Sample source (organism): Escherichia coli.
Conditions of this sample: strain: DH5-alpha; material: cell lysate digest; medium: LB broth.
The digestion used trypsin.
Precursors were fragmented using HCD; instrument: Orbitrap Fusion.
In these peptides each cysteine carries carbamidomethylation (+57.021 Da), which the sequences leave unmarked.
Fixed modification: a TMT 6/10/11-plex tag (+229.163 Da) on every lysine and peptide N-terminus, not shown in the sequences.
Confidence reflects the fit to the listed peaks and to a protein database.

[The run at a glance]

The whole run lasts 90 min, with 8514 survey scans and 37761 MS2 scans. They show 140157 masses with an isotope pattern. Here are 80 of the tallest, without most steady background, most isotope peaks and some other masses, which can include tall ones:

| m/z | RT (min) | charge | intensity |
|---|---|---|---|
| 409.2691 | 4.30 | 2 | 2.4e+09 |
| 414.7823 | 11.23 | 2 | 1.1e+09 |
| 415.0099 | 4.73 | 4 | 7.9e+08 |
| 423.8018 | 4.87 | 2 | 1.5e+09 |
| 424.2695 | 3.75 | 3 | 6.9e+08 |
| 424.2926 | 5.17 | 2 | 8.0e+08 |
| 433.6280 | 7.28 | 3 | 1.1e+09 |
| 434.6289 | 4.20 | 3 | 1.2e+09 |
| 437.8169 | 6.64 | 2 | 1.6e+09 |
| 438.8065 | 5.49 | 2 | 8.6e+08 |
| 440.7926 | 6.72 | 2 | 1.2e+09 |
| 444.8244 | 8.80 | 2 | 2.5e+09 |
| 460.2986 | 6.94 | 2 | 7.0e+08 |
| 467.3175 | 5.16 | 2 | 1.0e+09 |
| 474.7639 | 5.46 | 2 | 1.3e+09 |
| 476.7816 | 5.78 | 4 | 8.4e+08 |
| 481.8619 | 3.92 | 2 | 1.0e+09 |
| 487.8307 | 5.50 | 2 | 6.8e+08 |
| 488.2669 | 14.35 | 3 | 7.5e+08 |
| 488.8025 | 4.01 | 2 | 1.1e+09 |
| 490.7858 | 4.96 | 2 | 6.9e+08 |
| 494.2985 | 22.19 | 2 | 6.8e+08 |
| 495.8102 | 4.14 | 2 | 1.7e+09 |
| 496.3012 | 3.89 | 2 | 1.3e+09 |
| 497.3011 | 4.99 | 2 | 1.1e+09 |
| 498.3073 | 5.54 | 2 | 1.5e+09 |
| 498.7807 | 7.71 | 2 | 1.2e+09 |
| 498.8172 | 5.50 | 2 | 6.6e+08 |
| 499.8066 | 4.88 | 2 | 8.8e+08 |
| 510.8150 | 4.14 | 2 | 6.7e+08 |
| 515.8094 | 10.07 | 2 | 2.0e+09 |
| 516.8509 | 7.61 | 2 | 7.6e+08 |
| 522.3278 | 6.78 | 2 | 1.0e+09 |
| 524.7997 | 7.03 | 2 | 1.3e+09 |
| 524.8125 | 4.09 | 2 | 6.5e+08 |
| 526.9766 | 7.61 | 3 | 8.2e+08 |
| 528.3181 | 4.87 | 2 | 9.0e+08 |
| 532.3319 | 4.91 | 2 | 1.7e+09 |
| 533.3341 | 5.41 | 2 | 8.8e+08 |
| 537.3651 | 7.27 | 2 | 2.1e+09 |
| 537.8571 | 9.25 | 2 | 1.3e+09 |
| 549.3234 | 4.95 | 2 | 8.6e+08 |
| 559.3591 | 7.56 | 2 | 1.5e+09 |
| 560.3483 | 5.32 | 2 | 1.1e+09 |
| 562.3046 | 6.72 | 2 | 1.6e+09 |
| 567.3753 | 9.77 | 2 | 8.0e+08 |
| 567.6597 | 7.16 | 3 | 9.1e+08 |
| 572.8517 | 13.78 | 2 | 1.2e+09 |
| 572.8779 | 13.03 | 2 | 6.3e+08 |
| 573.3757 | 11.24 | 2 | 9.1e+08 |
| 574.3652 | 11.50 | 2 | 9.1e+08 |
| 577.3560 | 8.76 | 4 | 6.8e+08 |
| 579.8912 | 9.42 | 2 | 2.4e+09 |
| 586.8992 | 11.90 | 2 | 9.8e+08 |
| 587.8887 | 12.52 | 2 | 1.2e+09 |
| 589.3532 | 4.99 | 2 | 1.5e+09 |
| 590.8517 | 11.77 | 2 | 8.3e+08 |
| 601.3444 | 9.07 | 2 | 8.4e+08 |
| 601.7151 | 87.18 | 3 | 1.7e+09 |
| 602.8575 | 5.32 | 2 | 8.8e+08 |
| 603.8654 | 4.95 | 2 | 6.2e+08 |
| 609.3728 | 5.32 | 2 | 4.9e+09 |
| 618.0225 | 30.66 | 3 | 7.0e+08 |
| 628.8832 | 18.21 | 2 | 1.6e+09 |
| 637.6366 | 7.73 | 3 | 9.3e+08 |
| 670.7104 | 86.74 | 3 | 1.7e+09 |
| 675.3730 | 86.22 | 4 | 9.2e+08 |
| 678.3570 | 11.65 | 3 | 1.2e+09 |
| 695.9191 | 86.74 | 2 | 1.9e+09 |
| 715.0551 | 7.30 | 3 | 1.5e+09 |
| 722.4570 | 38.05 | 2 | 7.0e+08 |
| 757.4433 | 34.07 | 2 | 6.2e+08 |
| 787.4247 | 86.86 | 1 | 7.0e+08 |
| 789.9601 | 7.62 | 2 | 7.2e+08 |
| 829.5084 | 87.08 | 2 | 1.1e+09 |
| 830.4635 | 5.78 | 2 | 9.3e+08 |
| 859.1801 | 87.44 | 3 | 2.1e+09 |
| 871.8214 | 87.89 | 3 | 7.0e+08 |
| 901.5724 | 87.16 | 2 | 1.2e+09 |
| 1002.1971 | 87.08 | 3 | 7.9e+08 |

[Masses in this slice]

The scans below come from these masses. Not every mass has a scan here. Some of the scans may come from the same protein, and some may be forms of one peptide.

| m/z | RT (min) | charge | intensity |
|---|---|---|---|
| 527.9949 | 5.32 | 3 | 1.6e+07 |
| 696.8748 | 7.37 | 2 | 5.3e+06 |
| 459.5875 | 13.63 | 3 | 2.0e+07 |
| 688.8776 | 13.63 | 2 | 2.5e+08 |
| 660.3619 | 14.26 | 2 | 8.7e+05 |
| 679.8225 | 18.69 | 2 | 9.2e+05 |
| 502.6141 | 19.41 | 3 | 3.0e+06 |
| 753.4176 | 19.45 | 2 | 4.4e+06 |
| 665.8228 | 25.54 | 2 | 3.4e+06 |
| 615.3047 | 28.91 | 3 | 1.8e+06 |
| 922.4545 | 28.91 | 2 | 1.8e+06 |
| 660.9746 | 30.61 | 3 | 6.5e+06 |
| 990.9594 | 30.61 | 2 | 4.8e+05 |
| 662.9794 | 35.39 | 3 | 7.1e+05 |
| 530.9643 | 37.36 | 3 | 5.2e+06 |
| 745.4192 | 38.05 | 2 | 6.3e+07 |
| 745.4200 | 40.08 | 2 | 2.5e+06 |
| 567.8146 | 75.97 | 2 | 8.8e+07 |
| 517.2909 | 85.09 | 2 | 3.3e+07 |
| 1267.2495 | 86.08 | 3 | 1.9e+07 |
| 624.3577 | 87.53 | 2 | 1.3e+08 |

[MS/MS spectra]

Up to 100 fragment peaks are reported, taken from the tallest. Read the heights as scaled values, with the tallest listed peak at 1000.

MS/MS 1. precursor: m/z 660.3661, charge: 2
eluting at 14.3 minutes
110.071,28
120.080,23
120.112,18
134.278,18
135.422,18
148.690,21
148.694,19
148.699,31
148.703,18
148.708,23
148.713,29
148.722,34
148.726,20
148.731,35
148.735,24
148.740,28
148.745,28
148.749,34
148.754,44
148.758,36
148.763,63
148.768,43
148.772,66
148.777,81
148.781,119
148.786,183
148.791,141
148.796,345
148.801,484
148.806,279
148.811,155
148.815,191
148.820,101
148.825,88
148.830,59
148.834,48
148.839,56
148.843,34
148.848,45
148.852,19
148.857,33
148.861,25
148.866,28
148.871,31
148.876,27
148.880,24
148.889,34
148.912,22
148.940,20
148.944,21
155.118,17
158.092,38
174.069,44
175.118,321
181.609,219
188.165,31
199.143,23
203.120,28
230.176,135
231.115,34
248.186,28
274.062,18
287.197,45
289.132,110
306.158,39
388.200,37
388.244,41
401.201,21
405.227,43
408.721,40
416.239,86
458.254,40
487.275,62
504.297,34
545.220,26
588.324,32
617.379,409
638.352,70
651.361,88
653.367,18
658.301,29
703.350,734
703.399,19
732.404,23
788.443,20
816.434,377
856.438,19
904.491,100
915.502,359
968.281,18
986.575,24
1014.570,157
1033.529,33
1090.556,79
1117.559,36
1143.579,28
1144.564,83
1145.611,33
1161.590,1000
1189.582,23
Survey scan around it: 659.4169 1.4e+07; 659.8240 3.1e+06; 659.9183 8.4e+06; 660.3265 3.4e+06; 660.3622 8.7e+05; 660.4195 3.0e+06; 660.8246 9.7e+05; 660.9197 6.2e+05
Top candidate: GEATDIVVMR
Assignment confidence: very strong, 99%
Peak labels:
175.12  y1
306.16  y2
405.23  y3
504.30  y4
617.38  y5
732.40  y6
904.49  y8
1033.53  y9
287.20  b1
416.24  b2
487.28  b3
588.32  b4
703.35  b5
816.43  b6
915.50  b7
1014.57  b8
1145.61  b9
158.09  y1-17
289.13  y2-17
388.20  y3-17
408.72  y7-17^2
388.24  a2
788.44  a6
986.58  a8
651.36  precursor-18^2

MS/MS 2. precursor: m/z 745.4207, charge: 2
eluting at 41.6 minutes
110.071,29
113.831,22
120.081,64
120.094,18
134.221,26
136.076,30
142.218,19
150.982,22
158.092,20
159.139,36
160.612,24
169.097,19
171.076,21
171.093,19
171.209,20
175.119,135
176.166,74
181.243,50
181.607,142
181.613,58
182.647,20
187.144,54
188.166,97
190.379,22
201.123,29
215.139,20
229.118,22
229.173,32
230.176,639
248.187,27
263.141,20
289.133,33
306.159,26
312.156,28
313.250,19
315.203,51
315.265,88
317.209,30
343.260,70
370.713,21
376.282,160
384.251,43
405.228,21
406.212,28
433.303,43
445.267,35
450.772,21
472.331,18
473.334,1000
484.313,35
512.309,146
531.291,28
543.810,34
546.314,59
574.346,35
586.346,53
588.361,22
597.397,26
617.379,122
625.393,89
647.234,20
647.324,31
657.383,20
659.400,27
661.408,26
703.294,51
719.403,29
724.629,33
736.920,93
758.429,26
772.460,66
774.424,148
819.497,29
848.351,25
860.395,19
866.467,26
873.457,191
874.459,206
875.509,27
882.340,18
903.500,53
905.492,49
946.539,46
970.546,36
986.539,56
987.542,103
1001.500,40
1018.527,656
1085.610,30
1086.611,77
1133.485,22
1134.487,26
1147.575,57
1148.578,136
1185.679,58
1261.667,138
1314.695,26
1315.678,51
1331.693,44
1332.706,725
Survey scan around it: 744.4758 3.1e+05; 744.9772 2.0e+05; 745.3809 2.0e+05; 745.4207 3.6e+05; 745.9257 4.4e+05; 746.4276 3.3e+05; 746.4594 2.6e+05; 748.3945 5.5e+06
Against scan 1, the neutral mass is about 170.11 Da heavier. Shared peaks include that scan's y1, y2, y3 and y5. Moved by the same mass: that scan's b2 to 586.35 (b4 here), b3 to 657.38 (b5 here), b4 to 758.43 (b6 here), b5 to 873.46 (b7 here), b6 to 986.54 (b8 here).
Top candidate: LGGEATDIVVMR
Assignment confidence: strong, 90%
Peak labels:
175.12  y1
306.16  y2
405.23  y3
617.38  y5
1147.58  y11
343.26  b1
586.35  b4
657.38  b5
758.43  b6
873.46  b7
986.54  b8
1085.61  b9
158.09  y1-17
289.13  y2-17
315.27  a1
874.46  b7+i

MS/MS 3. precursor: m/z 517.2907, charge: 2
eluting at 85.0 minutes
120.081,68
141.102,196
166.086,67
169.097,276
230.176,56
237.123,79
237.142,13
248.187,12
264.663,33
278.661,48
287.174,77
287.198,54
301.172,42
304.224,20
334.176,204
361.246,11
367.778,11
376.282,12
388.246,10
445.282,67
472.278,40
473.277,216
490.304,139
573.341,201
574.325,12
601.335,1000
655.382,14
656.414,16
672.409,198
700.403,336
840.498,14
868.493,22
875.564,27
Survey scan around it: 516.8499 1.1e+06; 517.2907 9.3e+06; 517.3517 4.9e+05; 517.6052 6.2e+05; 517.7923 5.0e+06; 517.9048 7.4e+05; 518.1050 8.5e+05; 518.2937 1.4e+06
Top candidate: GWQVPAF
Assignment confidence: strong, 95%
Peak labels:
166.09  y1
237.12  y2
334.18  y3
287.20  b1
473.28  b2
601.34  b3
700.40  b4
868.49  b6
445.28  a2
573.34  a3
672.41  a4
840.50  a6
141.10  int PA-28
169.10  int PA
120.08  immonium F

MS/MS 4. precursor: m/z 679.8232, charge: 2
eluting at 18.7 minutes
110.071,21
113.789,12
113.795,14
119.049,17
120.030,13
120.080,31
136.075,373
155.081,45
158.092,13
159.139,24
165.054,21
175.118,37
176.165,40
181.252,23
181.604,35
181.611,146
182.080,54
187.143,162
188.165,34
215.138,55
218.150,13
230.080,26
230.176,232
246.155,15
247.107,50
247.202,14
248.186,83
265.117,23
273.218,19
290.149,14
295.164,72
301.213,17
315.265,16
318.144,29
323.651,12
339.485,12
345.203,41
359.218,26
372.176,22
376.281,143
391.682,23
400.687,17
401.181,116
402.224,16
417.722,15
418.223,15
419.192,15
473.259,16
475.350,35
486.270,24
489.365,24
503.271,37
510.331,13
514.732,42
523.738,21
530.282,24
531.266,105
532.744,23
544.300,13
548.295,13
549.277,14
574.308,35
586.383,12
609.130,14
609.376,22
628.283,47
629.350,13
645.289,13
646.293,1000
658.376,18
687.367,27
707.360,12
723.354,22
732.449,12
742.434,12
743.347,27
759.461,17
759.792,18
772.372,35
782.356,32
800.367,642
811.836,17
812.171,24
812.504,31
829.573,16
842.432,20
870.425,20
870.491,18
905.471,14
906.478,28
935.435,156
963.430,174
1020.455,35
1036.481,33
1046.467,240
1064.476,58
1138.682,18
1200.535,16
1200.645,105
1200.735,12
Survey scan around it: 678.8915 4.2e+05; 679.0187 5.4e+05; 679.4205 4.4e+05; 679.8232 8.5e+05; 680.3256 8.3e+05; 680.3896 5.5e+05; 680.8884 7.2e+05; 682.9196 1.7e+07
Top candidate: DGEDPGYTLY
Assignment confidence: very strong, 99%
Peak labels:
182.08  y1
295.16  y2
345.20  b1
402.22  b2
531.27  b3
646.29  b4
743.35  b5
800.37  b6
963.43  b7
1064.48  b8
628.28  b4-18
782.36  b6-18
1046.47  b8-18
503.27  a3
772.37  a6
935.44  a7
1036.48  a8
155.08  int PG
187.14  int TL-28
215.14  int TL
419.19  int PGYT
136.08  immonium Y

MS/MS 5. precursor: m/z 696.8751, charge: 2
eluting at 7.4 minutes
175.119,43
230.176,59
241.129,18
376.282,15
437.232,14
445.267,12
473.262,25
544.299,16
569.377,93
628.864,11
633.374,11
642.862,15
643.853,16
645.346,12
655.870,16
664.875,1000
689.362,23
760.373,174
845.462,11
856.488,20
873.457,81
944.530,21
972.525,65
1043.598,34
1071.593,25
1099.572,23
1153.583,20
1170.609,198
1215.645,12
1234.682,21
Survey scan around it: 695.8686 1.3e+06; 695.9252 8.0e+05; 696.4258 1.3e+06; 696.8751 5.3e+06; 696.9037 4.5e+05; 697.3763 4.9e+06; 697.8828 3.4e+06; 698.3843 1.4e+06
Top candidate: GGEATDIVVM(ox)R
Assignment confidence: very strong, 99%
Peak labels:
175.12  y1
633.37  y5
473.26  b3
544.30  b4
645.35  b5
760.37  b6
873.46  b7
972.53  b8
1071.59  b9
569.38  y5-64
856.49  y8-64
445.27  a3
845.46  a7
944.53  a8
1043.60  a9
664.88  precursor-64^2

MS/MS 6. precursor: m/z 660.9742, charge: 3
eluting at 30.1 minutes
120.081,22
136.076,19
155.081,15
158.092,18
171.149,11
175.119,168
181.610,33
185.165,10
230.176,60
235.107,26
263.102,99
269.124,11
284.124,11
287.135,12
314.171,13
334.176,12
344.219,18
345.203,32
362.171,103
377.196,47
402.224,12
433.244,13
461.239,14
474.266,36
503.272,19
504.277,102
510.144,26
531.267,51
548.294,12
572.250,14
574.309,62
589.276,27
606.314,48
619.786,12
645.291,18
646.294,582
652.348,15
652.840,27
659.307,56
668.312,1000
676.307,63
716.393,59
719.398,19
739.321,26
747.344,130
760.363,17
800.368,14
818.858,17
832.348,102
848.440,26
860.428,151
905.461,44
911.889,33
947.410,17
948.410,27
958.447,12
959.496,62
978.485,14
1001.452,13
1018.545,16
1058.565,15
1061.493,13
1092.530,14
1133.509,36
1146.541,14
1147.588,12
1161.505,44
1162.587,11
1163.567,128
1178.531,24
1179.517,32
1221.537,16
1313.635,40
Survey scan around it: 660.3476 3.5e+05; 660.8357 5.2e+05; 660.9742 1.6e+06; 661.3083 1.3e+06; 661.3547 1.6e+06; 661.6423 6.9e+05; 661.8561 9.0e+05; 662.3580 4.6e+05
Relative to scan 4, this peptide measures about 622.27 Da heavier. Shared peaks include that scan's b1, b2, b3, b4 and b6.
Top candidate: DGEDPGYTLYDLSER + a sodium ion in place of a proton (+21.982 Da) (site open)
Assignment confidence: strong, 90%
Peak labels:
175.12  y1
504.28  y4
619.79  y10^2
668.31  y11^2
818.86  y14^2
345.20  b1
402.22  b2
531.27  b3
646.29  b4
800.37  b6
158.09  y1-17
287.14  y2-17
1001.45  y8-17
1221.54  y10-17
659.31  y11-18^2
503.27  a3
155.08  int PG
136.08  immonium Y

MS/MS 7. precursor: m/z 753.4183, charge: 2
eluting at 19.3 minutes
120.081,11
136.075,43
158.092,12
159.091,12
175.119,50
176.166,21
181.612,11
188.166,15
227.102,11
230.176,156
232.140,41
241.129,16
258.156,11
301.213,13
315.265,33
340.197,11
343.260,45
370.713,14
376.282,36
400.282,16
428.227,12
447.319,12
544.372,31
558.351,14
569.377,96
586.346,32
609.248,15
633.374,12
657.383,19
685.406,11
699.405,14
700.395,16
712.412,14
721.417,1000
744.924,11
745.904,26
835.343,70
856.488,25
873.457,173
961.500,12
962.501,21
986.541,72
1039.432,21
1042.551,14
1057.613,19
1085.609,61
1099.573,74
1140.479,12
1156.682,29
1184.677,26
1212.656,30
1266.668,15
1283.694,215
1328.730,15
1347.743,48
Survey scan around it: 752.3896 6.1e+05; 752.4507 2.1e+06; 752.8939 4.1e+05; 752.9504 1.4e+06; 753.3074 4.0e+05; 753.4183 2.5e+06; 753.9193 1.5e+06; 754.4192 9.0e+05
Against scan 2, this peptide measures about 16.00 Da heavier. The peaks in common include that scan's b1, b4, b5, b7, b8, b9 and y1. Shifted by that mass: that scan's y5 to 633.37.
Top candidate: LGGEATDIVVM(ox)R
Assignment confidence: very strong, 99%
Peak labels:
175.12  y1
633.37  y5
343.26  b1
400.28  b2
586.35  b4
657.38  b5
873.46  b7
986.54  b8
1085.61  b9
1184.68  b10
158.09  y1-17
258.16  y2-64
569.38  y5-64
856.49  y8-64
315.27  a1
558.35  a4
1057.61  a9
1156.68  a10
721.42  precursor-64^2

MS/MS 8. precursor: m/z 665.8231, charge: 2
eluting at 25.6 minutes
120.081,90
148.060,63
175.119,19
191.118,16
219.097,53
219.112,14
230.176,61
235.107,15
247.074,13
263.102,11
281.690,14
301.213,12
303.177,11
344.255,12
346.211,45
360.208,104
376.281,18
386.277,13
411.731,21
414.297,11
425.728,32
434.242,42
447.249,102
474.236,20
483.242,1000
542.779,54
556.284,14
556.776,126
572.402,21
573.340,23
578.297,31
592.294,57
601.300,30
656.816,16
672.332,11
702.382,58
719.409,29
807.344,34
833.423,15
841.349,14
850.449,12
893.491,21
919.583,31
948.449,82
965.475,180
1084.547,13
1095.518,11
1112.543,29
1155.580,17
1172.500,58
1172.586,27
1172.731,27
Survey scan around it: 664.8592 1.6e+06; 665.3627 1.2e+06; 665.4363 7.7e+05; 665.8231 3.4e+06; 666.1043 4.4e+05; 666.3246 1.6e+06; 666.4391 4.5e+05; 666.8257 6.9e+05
Top candidate: RGFEMDFAE
Assignment confidence: very strong, 99%
Peak labels:
148.06  y1
219.10  y2
386.28  b1
719.41  b4
360.21  b4^2
850.45  b5
425.73  b5^2
965.48  b6
483.24  b6^2
1112.54  b7
556.78  b7^2
592.29  b8^2
573.34  b3-17
702.38  b4-17
833.42  b5-17
948.45  b6-17
474.24  b6-18^2
1095.52  b7-17
1084.55  a7
656.82  precursor-18^2
191.12  int FA-28
219.11  int FA
235.11  int DF-28
247.07  int MD
263.10  int DF
120.08  immonium F

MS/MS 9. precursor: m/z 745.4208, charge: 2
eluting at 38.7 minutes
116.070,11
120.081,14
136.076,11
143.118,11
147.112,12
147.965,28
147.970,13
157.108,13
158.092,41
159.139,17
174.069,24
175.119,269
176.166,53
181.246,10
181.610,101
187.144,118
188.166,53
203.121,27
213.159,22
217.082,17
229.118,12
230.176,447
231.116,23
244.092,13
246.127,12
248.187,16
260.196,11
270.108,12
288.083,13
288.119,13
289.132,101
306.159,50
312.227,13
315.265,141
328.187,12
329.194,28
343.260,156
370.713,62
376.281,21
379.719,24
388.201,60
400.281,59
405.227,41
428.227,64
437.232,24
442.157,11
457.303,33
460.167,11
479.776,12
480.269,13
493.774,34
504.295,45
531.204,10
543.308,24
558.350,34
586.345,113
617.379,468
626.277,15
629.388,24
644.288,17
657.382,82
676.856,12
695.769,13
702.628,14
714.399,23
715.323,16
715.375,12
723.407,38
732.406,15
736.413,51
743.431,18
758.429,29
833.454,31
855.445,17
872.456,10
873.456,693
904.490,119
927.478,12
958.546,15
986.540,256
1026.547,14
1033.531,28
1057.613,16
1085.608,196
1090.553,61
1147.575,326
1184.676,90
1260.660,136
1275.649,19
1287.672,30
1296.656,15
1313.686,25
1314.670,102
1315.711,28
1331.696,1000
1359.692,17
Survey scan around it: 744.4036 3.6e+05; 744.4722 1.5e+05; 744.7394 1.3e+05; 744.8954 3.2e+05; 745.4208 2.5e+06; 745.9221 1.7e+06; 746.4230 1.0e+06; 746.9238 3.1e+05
The same precursor as scan 2, but 3 min earlier. The peaks in common include that scan's b7, b8, b9, y1, y2, y3, y5 and y11.
Top candidate: LGGEATDIVVMR
Assignment confidence: very strong, 99%
Peak labels:
175.12  y1
306.16  y2
405.23  y3
504.30  y4
617.38  y5
732.41  y6
833.45  y7
904.49  y8
1033.53  y9
1090.55  y10
1147.58  y11
400.28  b2
457.30  b3
586.35  b4
657.38  b5
758.43  b6
873.46  b7
986.54  b8
1085.61  b9
1184.68  b10
1315.71  b11
157.11  y1-18
158.09  y1-17
289.13  y2-17
388.20  y3-17
714.40  y6-18
715.38  y6-17
855.45  b7-18
1057.61  a9
736.41  precursor-18^2
203.12  int VM-28
213.16  int IV
217.08  int TD
229.12  int DI
231.12  int VM
244.09  int GGE
270.11  int ATD-18
288.12  int ATD
312.23  int IVV
328.19  int DIV

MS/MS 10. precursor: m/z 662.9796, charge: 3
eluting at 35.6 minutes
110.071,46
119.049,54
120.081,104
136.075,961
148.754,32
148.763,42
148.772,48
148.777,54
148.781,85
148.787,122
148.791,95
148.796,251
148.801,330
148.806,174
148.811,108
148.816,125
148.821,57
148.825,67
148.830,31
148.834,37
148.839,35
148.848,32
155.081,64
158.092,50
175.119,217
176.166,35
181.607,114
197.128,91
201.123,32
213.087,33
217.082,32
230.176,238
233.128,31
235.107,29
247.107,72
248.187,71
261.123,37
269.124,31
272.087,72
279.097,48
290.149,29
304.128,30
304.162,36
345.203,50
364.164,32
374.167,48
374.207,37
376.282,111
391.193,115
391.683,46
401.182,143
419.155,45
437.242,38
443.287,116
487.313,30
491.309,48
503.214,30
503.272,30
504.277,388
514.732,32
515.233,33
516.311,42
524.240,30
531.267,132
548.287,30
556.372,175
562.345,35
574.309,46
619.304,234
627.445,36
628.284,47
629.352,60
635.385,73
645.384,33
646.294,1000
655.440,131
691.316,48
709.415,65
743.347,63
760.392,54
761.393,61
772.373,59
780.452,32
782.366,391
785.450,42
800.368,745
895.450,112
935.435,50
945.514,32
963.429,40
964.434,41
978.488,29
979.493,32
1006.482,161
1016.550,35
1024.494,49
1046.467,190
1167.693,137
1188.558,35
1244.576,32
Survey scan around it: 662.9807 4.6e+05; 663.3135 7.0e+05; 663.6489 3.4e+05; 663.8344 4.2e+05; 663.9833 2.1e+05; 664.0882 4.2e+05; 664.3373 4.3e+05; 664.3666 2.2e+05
Relative to scan 6, the neutral mass is about 6.02 Da heavier. The peaks in common include that scan's b3, b4, b6, y1 and y4.
Top candidate: DGEDPGYT(fo)LYDLSER
Assignment confidence: strong, 90%
Peak labels:
175.12  y1
304.16  y2
391.19  y3
504.28  y4
619.30  y5
782.37  y6
391.68  y6^2
895.45  y7
1024.49  y8
1244.58  y10
531.27  b3
646.29  b4
743.35  b5
800.37  b6
963.43  b7
158.09  y1-17
374.17  y3-17
1006.48  y8-18
628.28  b4-18
503.27  a3
935.44  a7
155.08  int PG
201.12  int LS
213.09  int DP
217.08  int SE
279.10  int YD
136.08  immonium Y
964.43  b7+i

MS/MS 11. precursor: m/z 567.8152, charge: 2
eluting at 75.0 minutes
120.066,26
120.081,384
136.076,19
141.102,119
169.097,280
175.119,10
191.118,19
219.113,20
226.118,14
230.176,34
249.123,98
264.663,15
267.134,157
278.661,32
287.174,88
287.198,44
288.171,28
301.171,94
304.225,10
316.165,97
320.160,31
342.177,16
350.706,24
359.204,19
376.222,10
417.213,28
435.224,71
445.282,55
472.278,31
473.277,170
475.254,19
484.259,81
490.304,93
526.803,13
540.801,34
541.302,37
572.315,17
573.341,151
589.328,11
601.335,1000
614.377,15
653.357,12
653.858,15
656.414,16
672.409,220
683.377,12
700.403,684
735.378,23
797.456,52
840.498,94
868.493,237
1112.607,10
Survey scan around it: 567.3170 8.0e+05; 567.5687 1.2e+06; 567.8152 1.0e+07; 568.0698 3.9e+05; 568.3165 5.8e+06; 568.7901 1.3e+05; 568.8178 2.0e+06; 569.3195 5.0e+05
Compared with scan 3, this peptide measures about 101.05 Da heavier. Recurring here: scan 3's b1, b2, b3, b4 and b6. Shifted by that mass: scan 3's y1 to 267.13 (y2 here), y3 to 435.22 (y4 here).
Top candidate: GWQVPAFT
Assignment confidence: very strong, 99%
Peak labels:
120.07  y1
267.13  y2
435.22  y4
287.20  b1
473.28  b2
601.34  b3
700.40  b4
797.46  b5
868.49  b6
249.12  y2-18
320.16  y3-18
417.21  y4-18
683.38  b4-17
445.28  a2
573.34  a3
672.41  a4
840.50  a6
141.10  int PA-28
169.10  int PA
191.12  int AF-28
219.11  int AF
316.17  int PAF
120.08  immonium F

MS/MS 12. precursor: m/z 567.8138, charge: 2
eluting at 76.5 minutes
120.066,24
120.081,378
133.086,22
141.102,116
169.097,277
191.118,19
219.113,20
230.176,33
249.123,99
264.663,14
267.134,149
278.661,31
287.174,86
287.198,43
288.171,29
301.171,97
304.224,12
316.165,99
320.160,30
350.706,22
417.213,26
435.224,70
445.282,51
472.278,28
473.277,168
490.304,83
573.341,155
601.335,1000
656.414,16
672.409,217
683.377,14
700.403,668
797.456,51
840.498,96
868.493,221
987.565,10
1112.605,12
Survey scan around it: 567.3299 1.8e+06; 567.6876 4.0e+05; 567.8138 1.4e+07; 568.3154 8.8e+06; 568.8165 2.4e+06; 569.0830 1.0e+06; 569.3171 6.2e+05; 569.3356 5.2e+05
The same precursor as scan 11, but 2 min later. The peaks in common include scan 11's b2, b3, b4, b5, b6, y1, y2 and y4.
Top candidate: GWQVPAFT
Assignment confidence: very strong, 99%
Peak labels:
120.07  y1
267.13  y2
435.22  y4
287.20  b1
473.28  b2
601.34  b3
700.40  b4
797.46  b5
868.49  b6
249.12  y2-18
320.16  y3-18
417.21  y4-18
683.38  b4-17
445.28  a2
573.34  a3
672.41  a4
840.50  a6
141.10  int PA-28
169.10  int PA
191.12  int AF-28
219.11  int AF
316.17  int PAF
120.08  immonium F

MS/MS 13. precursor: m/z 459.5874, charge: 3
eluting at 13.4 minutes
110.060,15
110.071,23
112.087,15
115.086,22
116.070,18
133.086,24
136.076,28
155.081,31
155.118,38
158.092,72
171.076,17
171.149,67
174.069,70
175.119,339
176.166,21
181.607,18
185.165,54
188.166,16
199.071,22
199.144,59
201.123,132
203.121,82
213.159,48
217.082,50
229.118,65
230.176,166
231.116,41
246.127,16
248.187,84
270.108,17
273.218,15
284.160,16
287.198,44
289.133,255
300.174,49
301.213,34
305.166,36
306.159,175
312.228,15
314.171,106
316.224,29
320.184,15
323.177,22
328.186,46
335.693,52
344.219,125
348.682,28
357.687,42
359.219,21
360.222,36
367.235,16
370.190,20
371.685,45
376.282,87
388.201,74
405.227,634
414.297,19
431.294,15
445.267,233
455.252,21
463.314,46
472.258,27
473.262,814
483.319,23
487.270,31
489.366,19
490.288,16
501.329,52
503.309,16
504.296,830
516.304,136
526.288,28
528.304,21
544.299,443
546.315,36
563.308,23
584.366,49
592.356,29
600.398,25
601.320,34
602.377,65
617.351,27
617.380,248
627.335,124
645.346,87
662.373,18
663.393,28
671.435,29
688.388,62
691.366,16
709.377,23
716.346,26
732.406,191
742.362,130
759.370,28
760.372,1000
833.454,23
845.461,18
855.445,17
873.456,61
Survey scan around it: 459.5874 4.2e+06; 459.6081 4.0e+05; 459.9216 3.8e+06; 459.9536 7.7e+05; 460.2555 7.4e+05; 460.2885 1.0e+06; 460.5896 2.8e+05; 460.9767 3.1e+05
Against scan 5, this peptide measures about 16.00 Da lighter. The peaks in common include scan 5's b3, b4, b5, b6, b7 and y1. Shifted by that mass: scan 5's y5 to 617.38.
Top candidate: GGEATDIVVMR
Assignment confidence: very strong, 99%
Peak labels:
175.12  y1
306.16  y2
405.23  y3
203.12  y3^2
504.30  y4
617.38  y5
732.41  y6
833.45  y7
344.22  b2
473.26  b3
544.30  b4
645.35  b5
760.37  b6
873.46  b7
158.09  y1-17
289.13  y2-17
388.20  y3-17
487.27  y4-17
455.25  b3-18
526.29  b4-18
627.34  b5-18
742.36  b6-18
855.45  b7-18
316.22  a2
445.27  a3
617.35  a5
845.46  a7
171.15  int VV-28
185.17  int IV-28
199.07  int TD-18
199.14  int VV
201.12  int DI-28
213.16  int IV
217.08  int TD
229.12  int DI
231.12  int VM
312.23  int IVV
328.19  int DIV
112.09  immonium R-17

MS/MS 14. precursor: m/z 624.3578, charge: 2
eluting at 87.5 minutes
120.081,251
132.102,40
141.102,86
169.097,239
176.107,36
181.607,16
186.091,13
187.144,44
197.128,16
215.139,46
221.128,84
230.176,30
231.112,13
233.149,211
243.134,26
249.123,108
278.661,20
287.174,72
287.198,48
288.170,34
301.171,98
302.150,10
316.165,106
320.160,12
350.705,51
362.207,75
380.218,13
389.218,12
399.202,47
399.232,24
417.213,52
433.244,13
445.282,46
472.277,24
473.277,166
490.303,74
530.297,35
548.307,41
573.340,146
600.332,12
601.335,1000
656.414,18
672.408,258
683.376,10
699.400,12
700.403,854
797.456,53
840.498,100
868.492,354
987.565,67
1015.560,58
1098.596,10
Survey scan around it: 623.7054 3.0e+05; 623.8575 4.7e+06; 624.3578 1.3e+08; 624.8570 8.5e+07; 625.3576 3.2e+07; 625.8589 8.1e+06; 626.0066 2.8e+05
Relative to scan 11, this peptide measures about 113.09 Da heavier. Recurring here: scan 11's b2, b3, b4, b5 and b6. Moved by the same mass: scan 11's y1 to 233.15 (y2 here), y2 to 380.22 (y3 here), y4 to 548.31 (y5 here).
Top candidate: GWQVPAFTL
Assignment confidence: very strong, 99%
Peak labels:
132.10  y1
233.15  y2
380.22  y3
548.31  y5
473.28  b2
601.34  b3
700.40  b4
797.46  b5
868.49  b6
1015.56  b7
215.14  y2-18
362.21  y3-18
433.24  y4-18
530.30  y5-18
683.38  b4-17
1098.60  b8-18
445.28  a2
573.34  a3
672.41  a4
840.50  a6
987.57  a7
141.10  int PA-28
169.10  int PA
197.13  int VP
221.13  int FT-28
231.11  int FT-18
249.12  int FT
302.15  int AFT-18
316.17  int PAF
320.16  int AFT
417.21  int PAFT
120.08  immonium F

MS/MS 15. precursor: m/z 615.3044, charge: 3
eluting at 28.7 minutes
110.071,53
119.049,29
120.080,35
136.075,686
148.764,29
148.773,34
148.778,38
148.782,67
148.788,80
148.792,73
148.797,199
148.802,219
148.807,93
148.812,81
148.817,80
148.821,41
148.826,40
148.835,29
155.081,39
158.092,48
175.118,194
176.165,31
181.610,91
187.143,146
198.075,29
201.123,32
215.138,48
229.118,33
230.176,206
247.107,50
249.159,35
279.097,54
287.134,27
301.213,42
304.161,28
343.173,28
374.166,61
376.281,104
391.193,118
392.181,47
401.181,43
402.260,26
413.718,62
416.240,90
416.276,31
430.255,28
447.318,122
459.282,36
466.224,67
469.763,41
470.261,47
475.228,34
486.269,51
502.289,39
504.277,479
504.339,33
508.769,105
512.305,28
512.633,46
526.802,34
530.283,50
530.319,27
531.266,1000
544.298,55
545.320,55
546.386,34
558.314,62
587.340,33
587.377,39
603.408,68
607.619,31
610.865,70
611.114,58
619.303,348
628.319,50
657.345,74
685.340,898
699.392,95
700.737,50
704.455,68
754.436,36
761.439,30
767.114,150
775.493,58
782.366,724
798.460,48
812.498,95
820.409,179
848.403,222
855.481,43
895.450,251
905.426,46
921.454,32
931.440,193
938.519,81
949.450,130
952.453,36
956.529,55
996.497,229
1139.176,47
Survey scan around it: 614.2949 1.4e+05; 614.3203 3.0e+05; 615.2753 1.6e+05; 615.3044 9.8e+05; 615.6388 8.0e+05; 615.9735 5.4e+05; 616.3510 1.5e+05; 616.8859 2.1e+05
Relative to scan 10, this peptide measures about 143.03 Da lighter. The peaks in common include scan 10's y1, y2, y3, y4, y5, y6 and y7.
Top candidate: GEDPGYTLYDLSER
Assignment confidence: very strong, 99%
Peak labels:
175.12  y1
304.16  y2
391.19  y3
504.28  y4
619.30  y5
782.37  y6
895.45  y7
996.50  y8
628.32  b4
685.34  b5
848.40  b6
949.45  b7
158.09  y1-17
287.13  y2-17
374.17  y3-17
486.27  y4-18
931.44  b7-18
921.45  a7
155.08  int PG
187.14  int TL-28
201.12  int LS
215.14  int TL
229.12  int DL
279.10  int YD
392.18  int LYD
136.08  immonium Y

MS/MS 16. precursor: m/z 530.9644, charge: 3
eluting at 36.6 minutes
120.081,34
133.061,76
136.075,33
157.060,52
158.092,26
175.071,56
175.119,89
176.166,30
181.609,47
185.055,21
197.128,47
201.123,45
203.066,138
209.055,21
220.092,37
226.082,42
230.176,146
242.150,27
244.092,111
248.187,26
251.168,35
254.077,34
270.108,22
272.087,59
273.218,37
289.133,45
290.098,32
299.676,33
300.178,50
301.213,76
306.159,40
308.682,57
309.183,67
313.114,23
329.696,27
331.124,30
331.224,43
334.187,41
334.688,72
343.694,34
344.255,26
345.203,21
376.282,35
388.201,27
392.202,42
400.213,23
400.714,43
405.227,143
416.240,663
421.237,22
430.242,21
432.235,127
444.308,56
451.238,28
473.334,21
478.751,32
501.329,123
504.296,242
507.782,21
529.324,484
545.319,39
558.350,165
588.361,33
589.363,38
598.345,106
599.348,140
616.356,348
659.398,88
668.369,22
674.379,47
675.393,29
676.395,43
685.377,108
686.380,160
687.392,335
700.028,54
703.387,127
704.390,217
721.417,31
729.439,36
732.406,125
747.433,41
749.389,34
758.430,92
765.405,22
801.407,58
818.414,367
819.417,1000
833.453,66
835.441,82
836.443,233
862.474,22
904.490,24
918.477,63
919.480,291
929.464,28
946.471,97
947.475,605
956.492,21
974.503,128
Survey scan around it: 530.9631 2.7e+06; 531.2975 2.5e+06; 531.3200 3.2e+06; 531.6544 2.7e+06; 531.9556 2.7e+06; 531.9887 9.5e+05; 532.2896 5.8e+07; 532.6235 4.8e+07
Relative to scan 9, this peptide measures about 101.04 Da heavier. Shared peaks include scan 9's y1, y2, y3, y4, y6, y7 and y8. Shifted by that mass: scan 9's b2 to 501.33 (b3 here), b3 to 558.35 (b4 here), b4 to 687.39 (b5 here), b5 to 758.43 (b6 here), b7 to 974.50 (b8 here).
Top candidate: TLGGEATDIVVMR
Assignment confidence: very strong, 99%
Peak labels:
175.12  y1
306.16  y2
405.23  y3
504.30  y4
732.41  y6
833.45  y7
904.49  y8
331.22  b1
444.31  b2
501.33  b3
558.35  b4
687.39  b5
758.43  b6
974.50  b8
158.09  y1-17
289.13  y2-17
388.20  y3-17
956.49  b8-18
473.33  a3
659.40  a5

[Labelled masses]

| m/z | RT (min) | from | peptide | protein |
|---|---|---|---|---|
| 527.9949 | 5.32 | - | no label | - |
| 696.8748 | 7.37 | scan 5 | GGEATDIVVM(ox)R | gadB (or a close relative) |
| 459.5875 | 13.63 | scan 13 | GGEATDIVVMR | gadB (or a close relative) |
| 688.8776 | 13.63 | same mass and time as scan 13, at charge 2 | GGEATDIVVMR | gadB (or a close relative) |
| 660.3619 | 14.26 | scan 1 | GEATDIVVMR | gadB (or a close relative) |
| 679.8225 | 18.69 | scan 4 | DGEDPGYTLY | gadB (or a close relative) |
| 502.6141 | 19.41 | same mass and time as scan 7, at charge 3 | LGGEATDIVVM(ox)R | gadB (or a close relative) |
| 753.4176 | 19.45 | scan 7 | LGGEATDIVVM(ox)R | gadB (or a close relative) |
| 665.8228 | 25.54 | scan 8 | RGFEMDFAE | gadB (or a close relative) |
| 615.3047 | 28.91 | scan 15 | GEDPGYTLYDLSER | gadB (or a close relative) |
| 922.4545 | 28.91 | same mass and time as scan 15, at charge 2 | GEDPGYTLYDLSER | gadB (or a close relative) |
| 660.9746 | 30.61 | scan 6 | DGEDPGYTLYDLSER + a sodium ion in place of a proton (+21.982 Da) (site open) | gadB (or a close relative) |
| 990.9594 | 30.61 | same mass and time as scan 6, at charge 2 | DGEDPGYTLYDLSER and a sodium ion in place of a proton (+21.982 Da), position not fixed by the fragments | gadB (or a close relative) |
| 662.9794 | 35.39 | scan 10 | DGEDPGYT(fo)LYDLSER | gadB (or a close relative) |
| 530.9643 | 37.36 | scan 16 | TLGGEATDIVVMR | gadB (or a close relative) |
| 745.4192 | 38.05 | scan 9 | LGGEATDIVVMR | gadB (or a close relative) |
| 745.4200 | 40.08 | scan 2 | LGGEATDIVVMR | gadB (or a close relative) |
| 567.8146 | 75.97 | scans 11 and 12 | GWQVPAFT | gadB (or a close relative) |
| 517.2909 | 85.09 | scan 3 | GWQVPAF | gadB (or a close relative) |
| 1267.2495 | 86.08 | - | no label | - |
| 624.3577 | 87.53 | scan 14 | GWQVPAFTL | gadB (or a close relative) |

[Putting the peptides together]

- Scans 1, 2, 3, 4, 5, 6, 7, 8, 9, 10, 11, 12, 13, 14, 15 and 16: 11 peptides of Glutamate decarboxylase beta (gadB, P69911). These scans cover residues 384-398, 403-422 and 427-435 of its 466 residues. Each could also come from a close relative.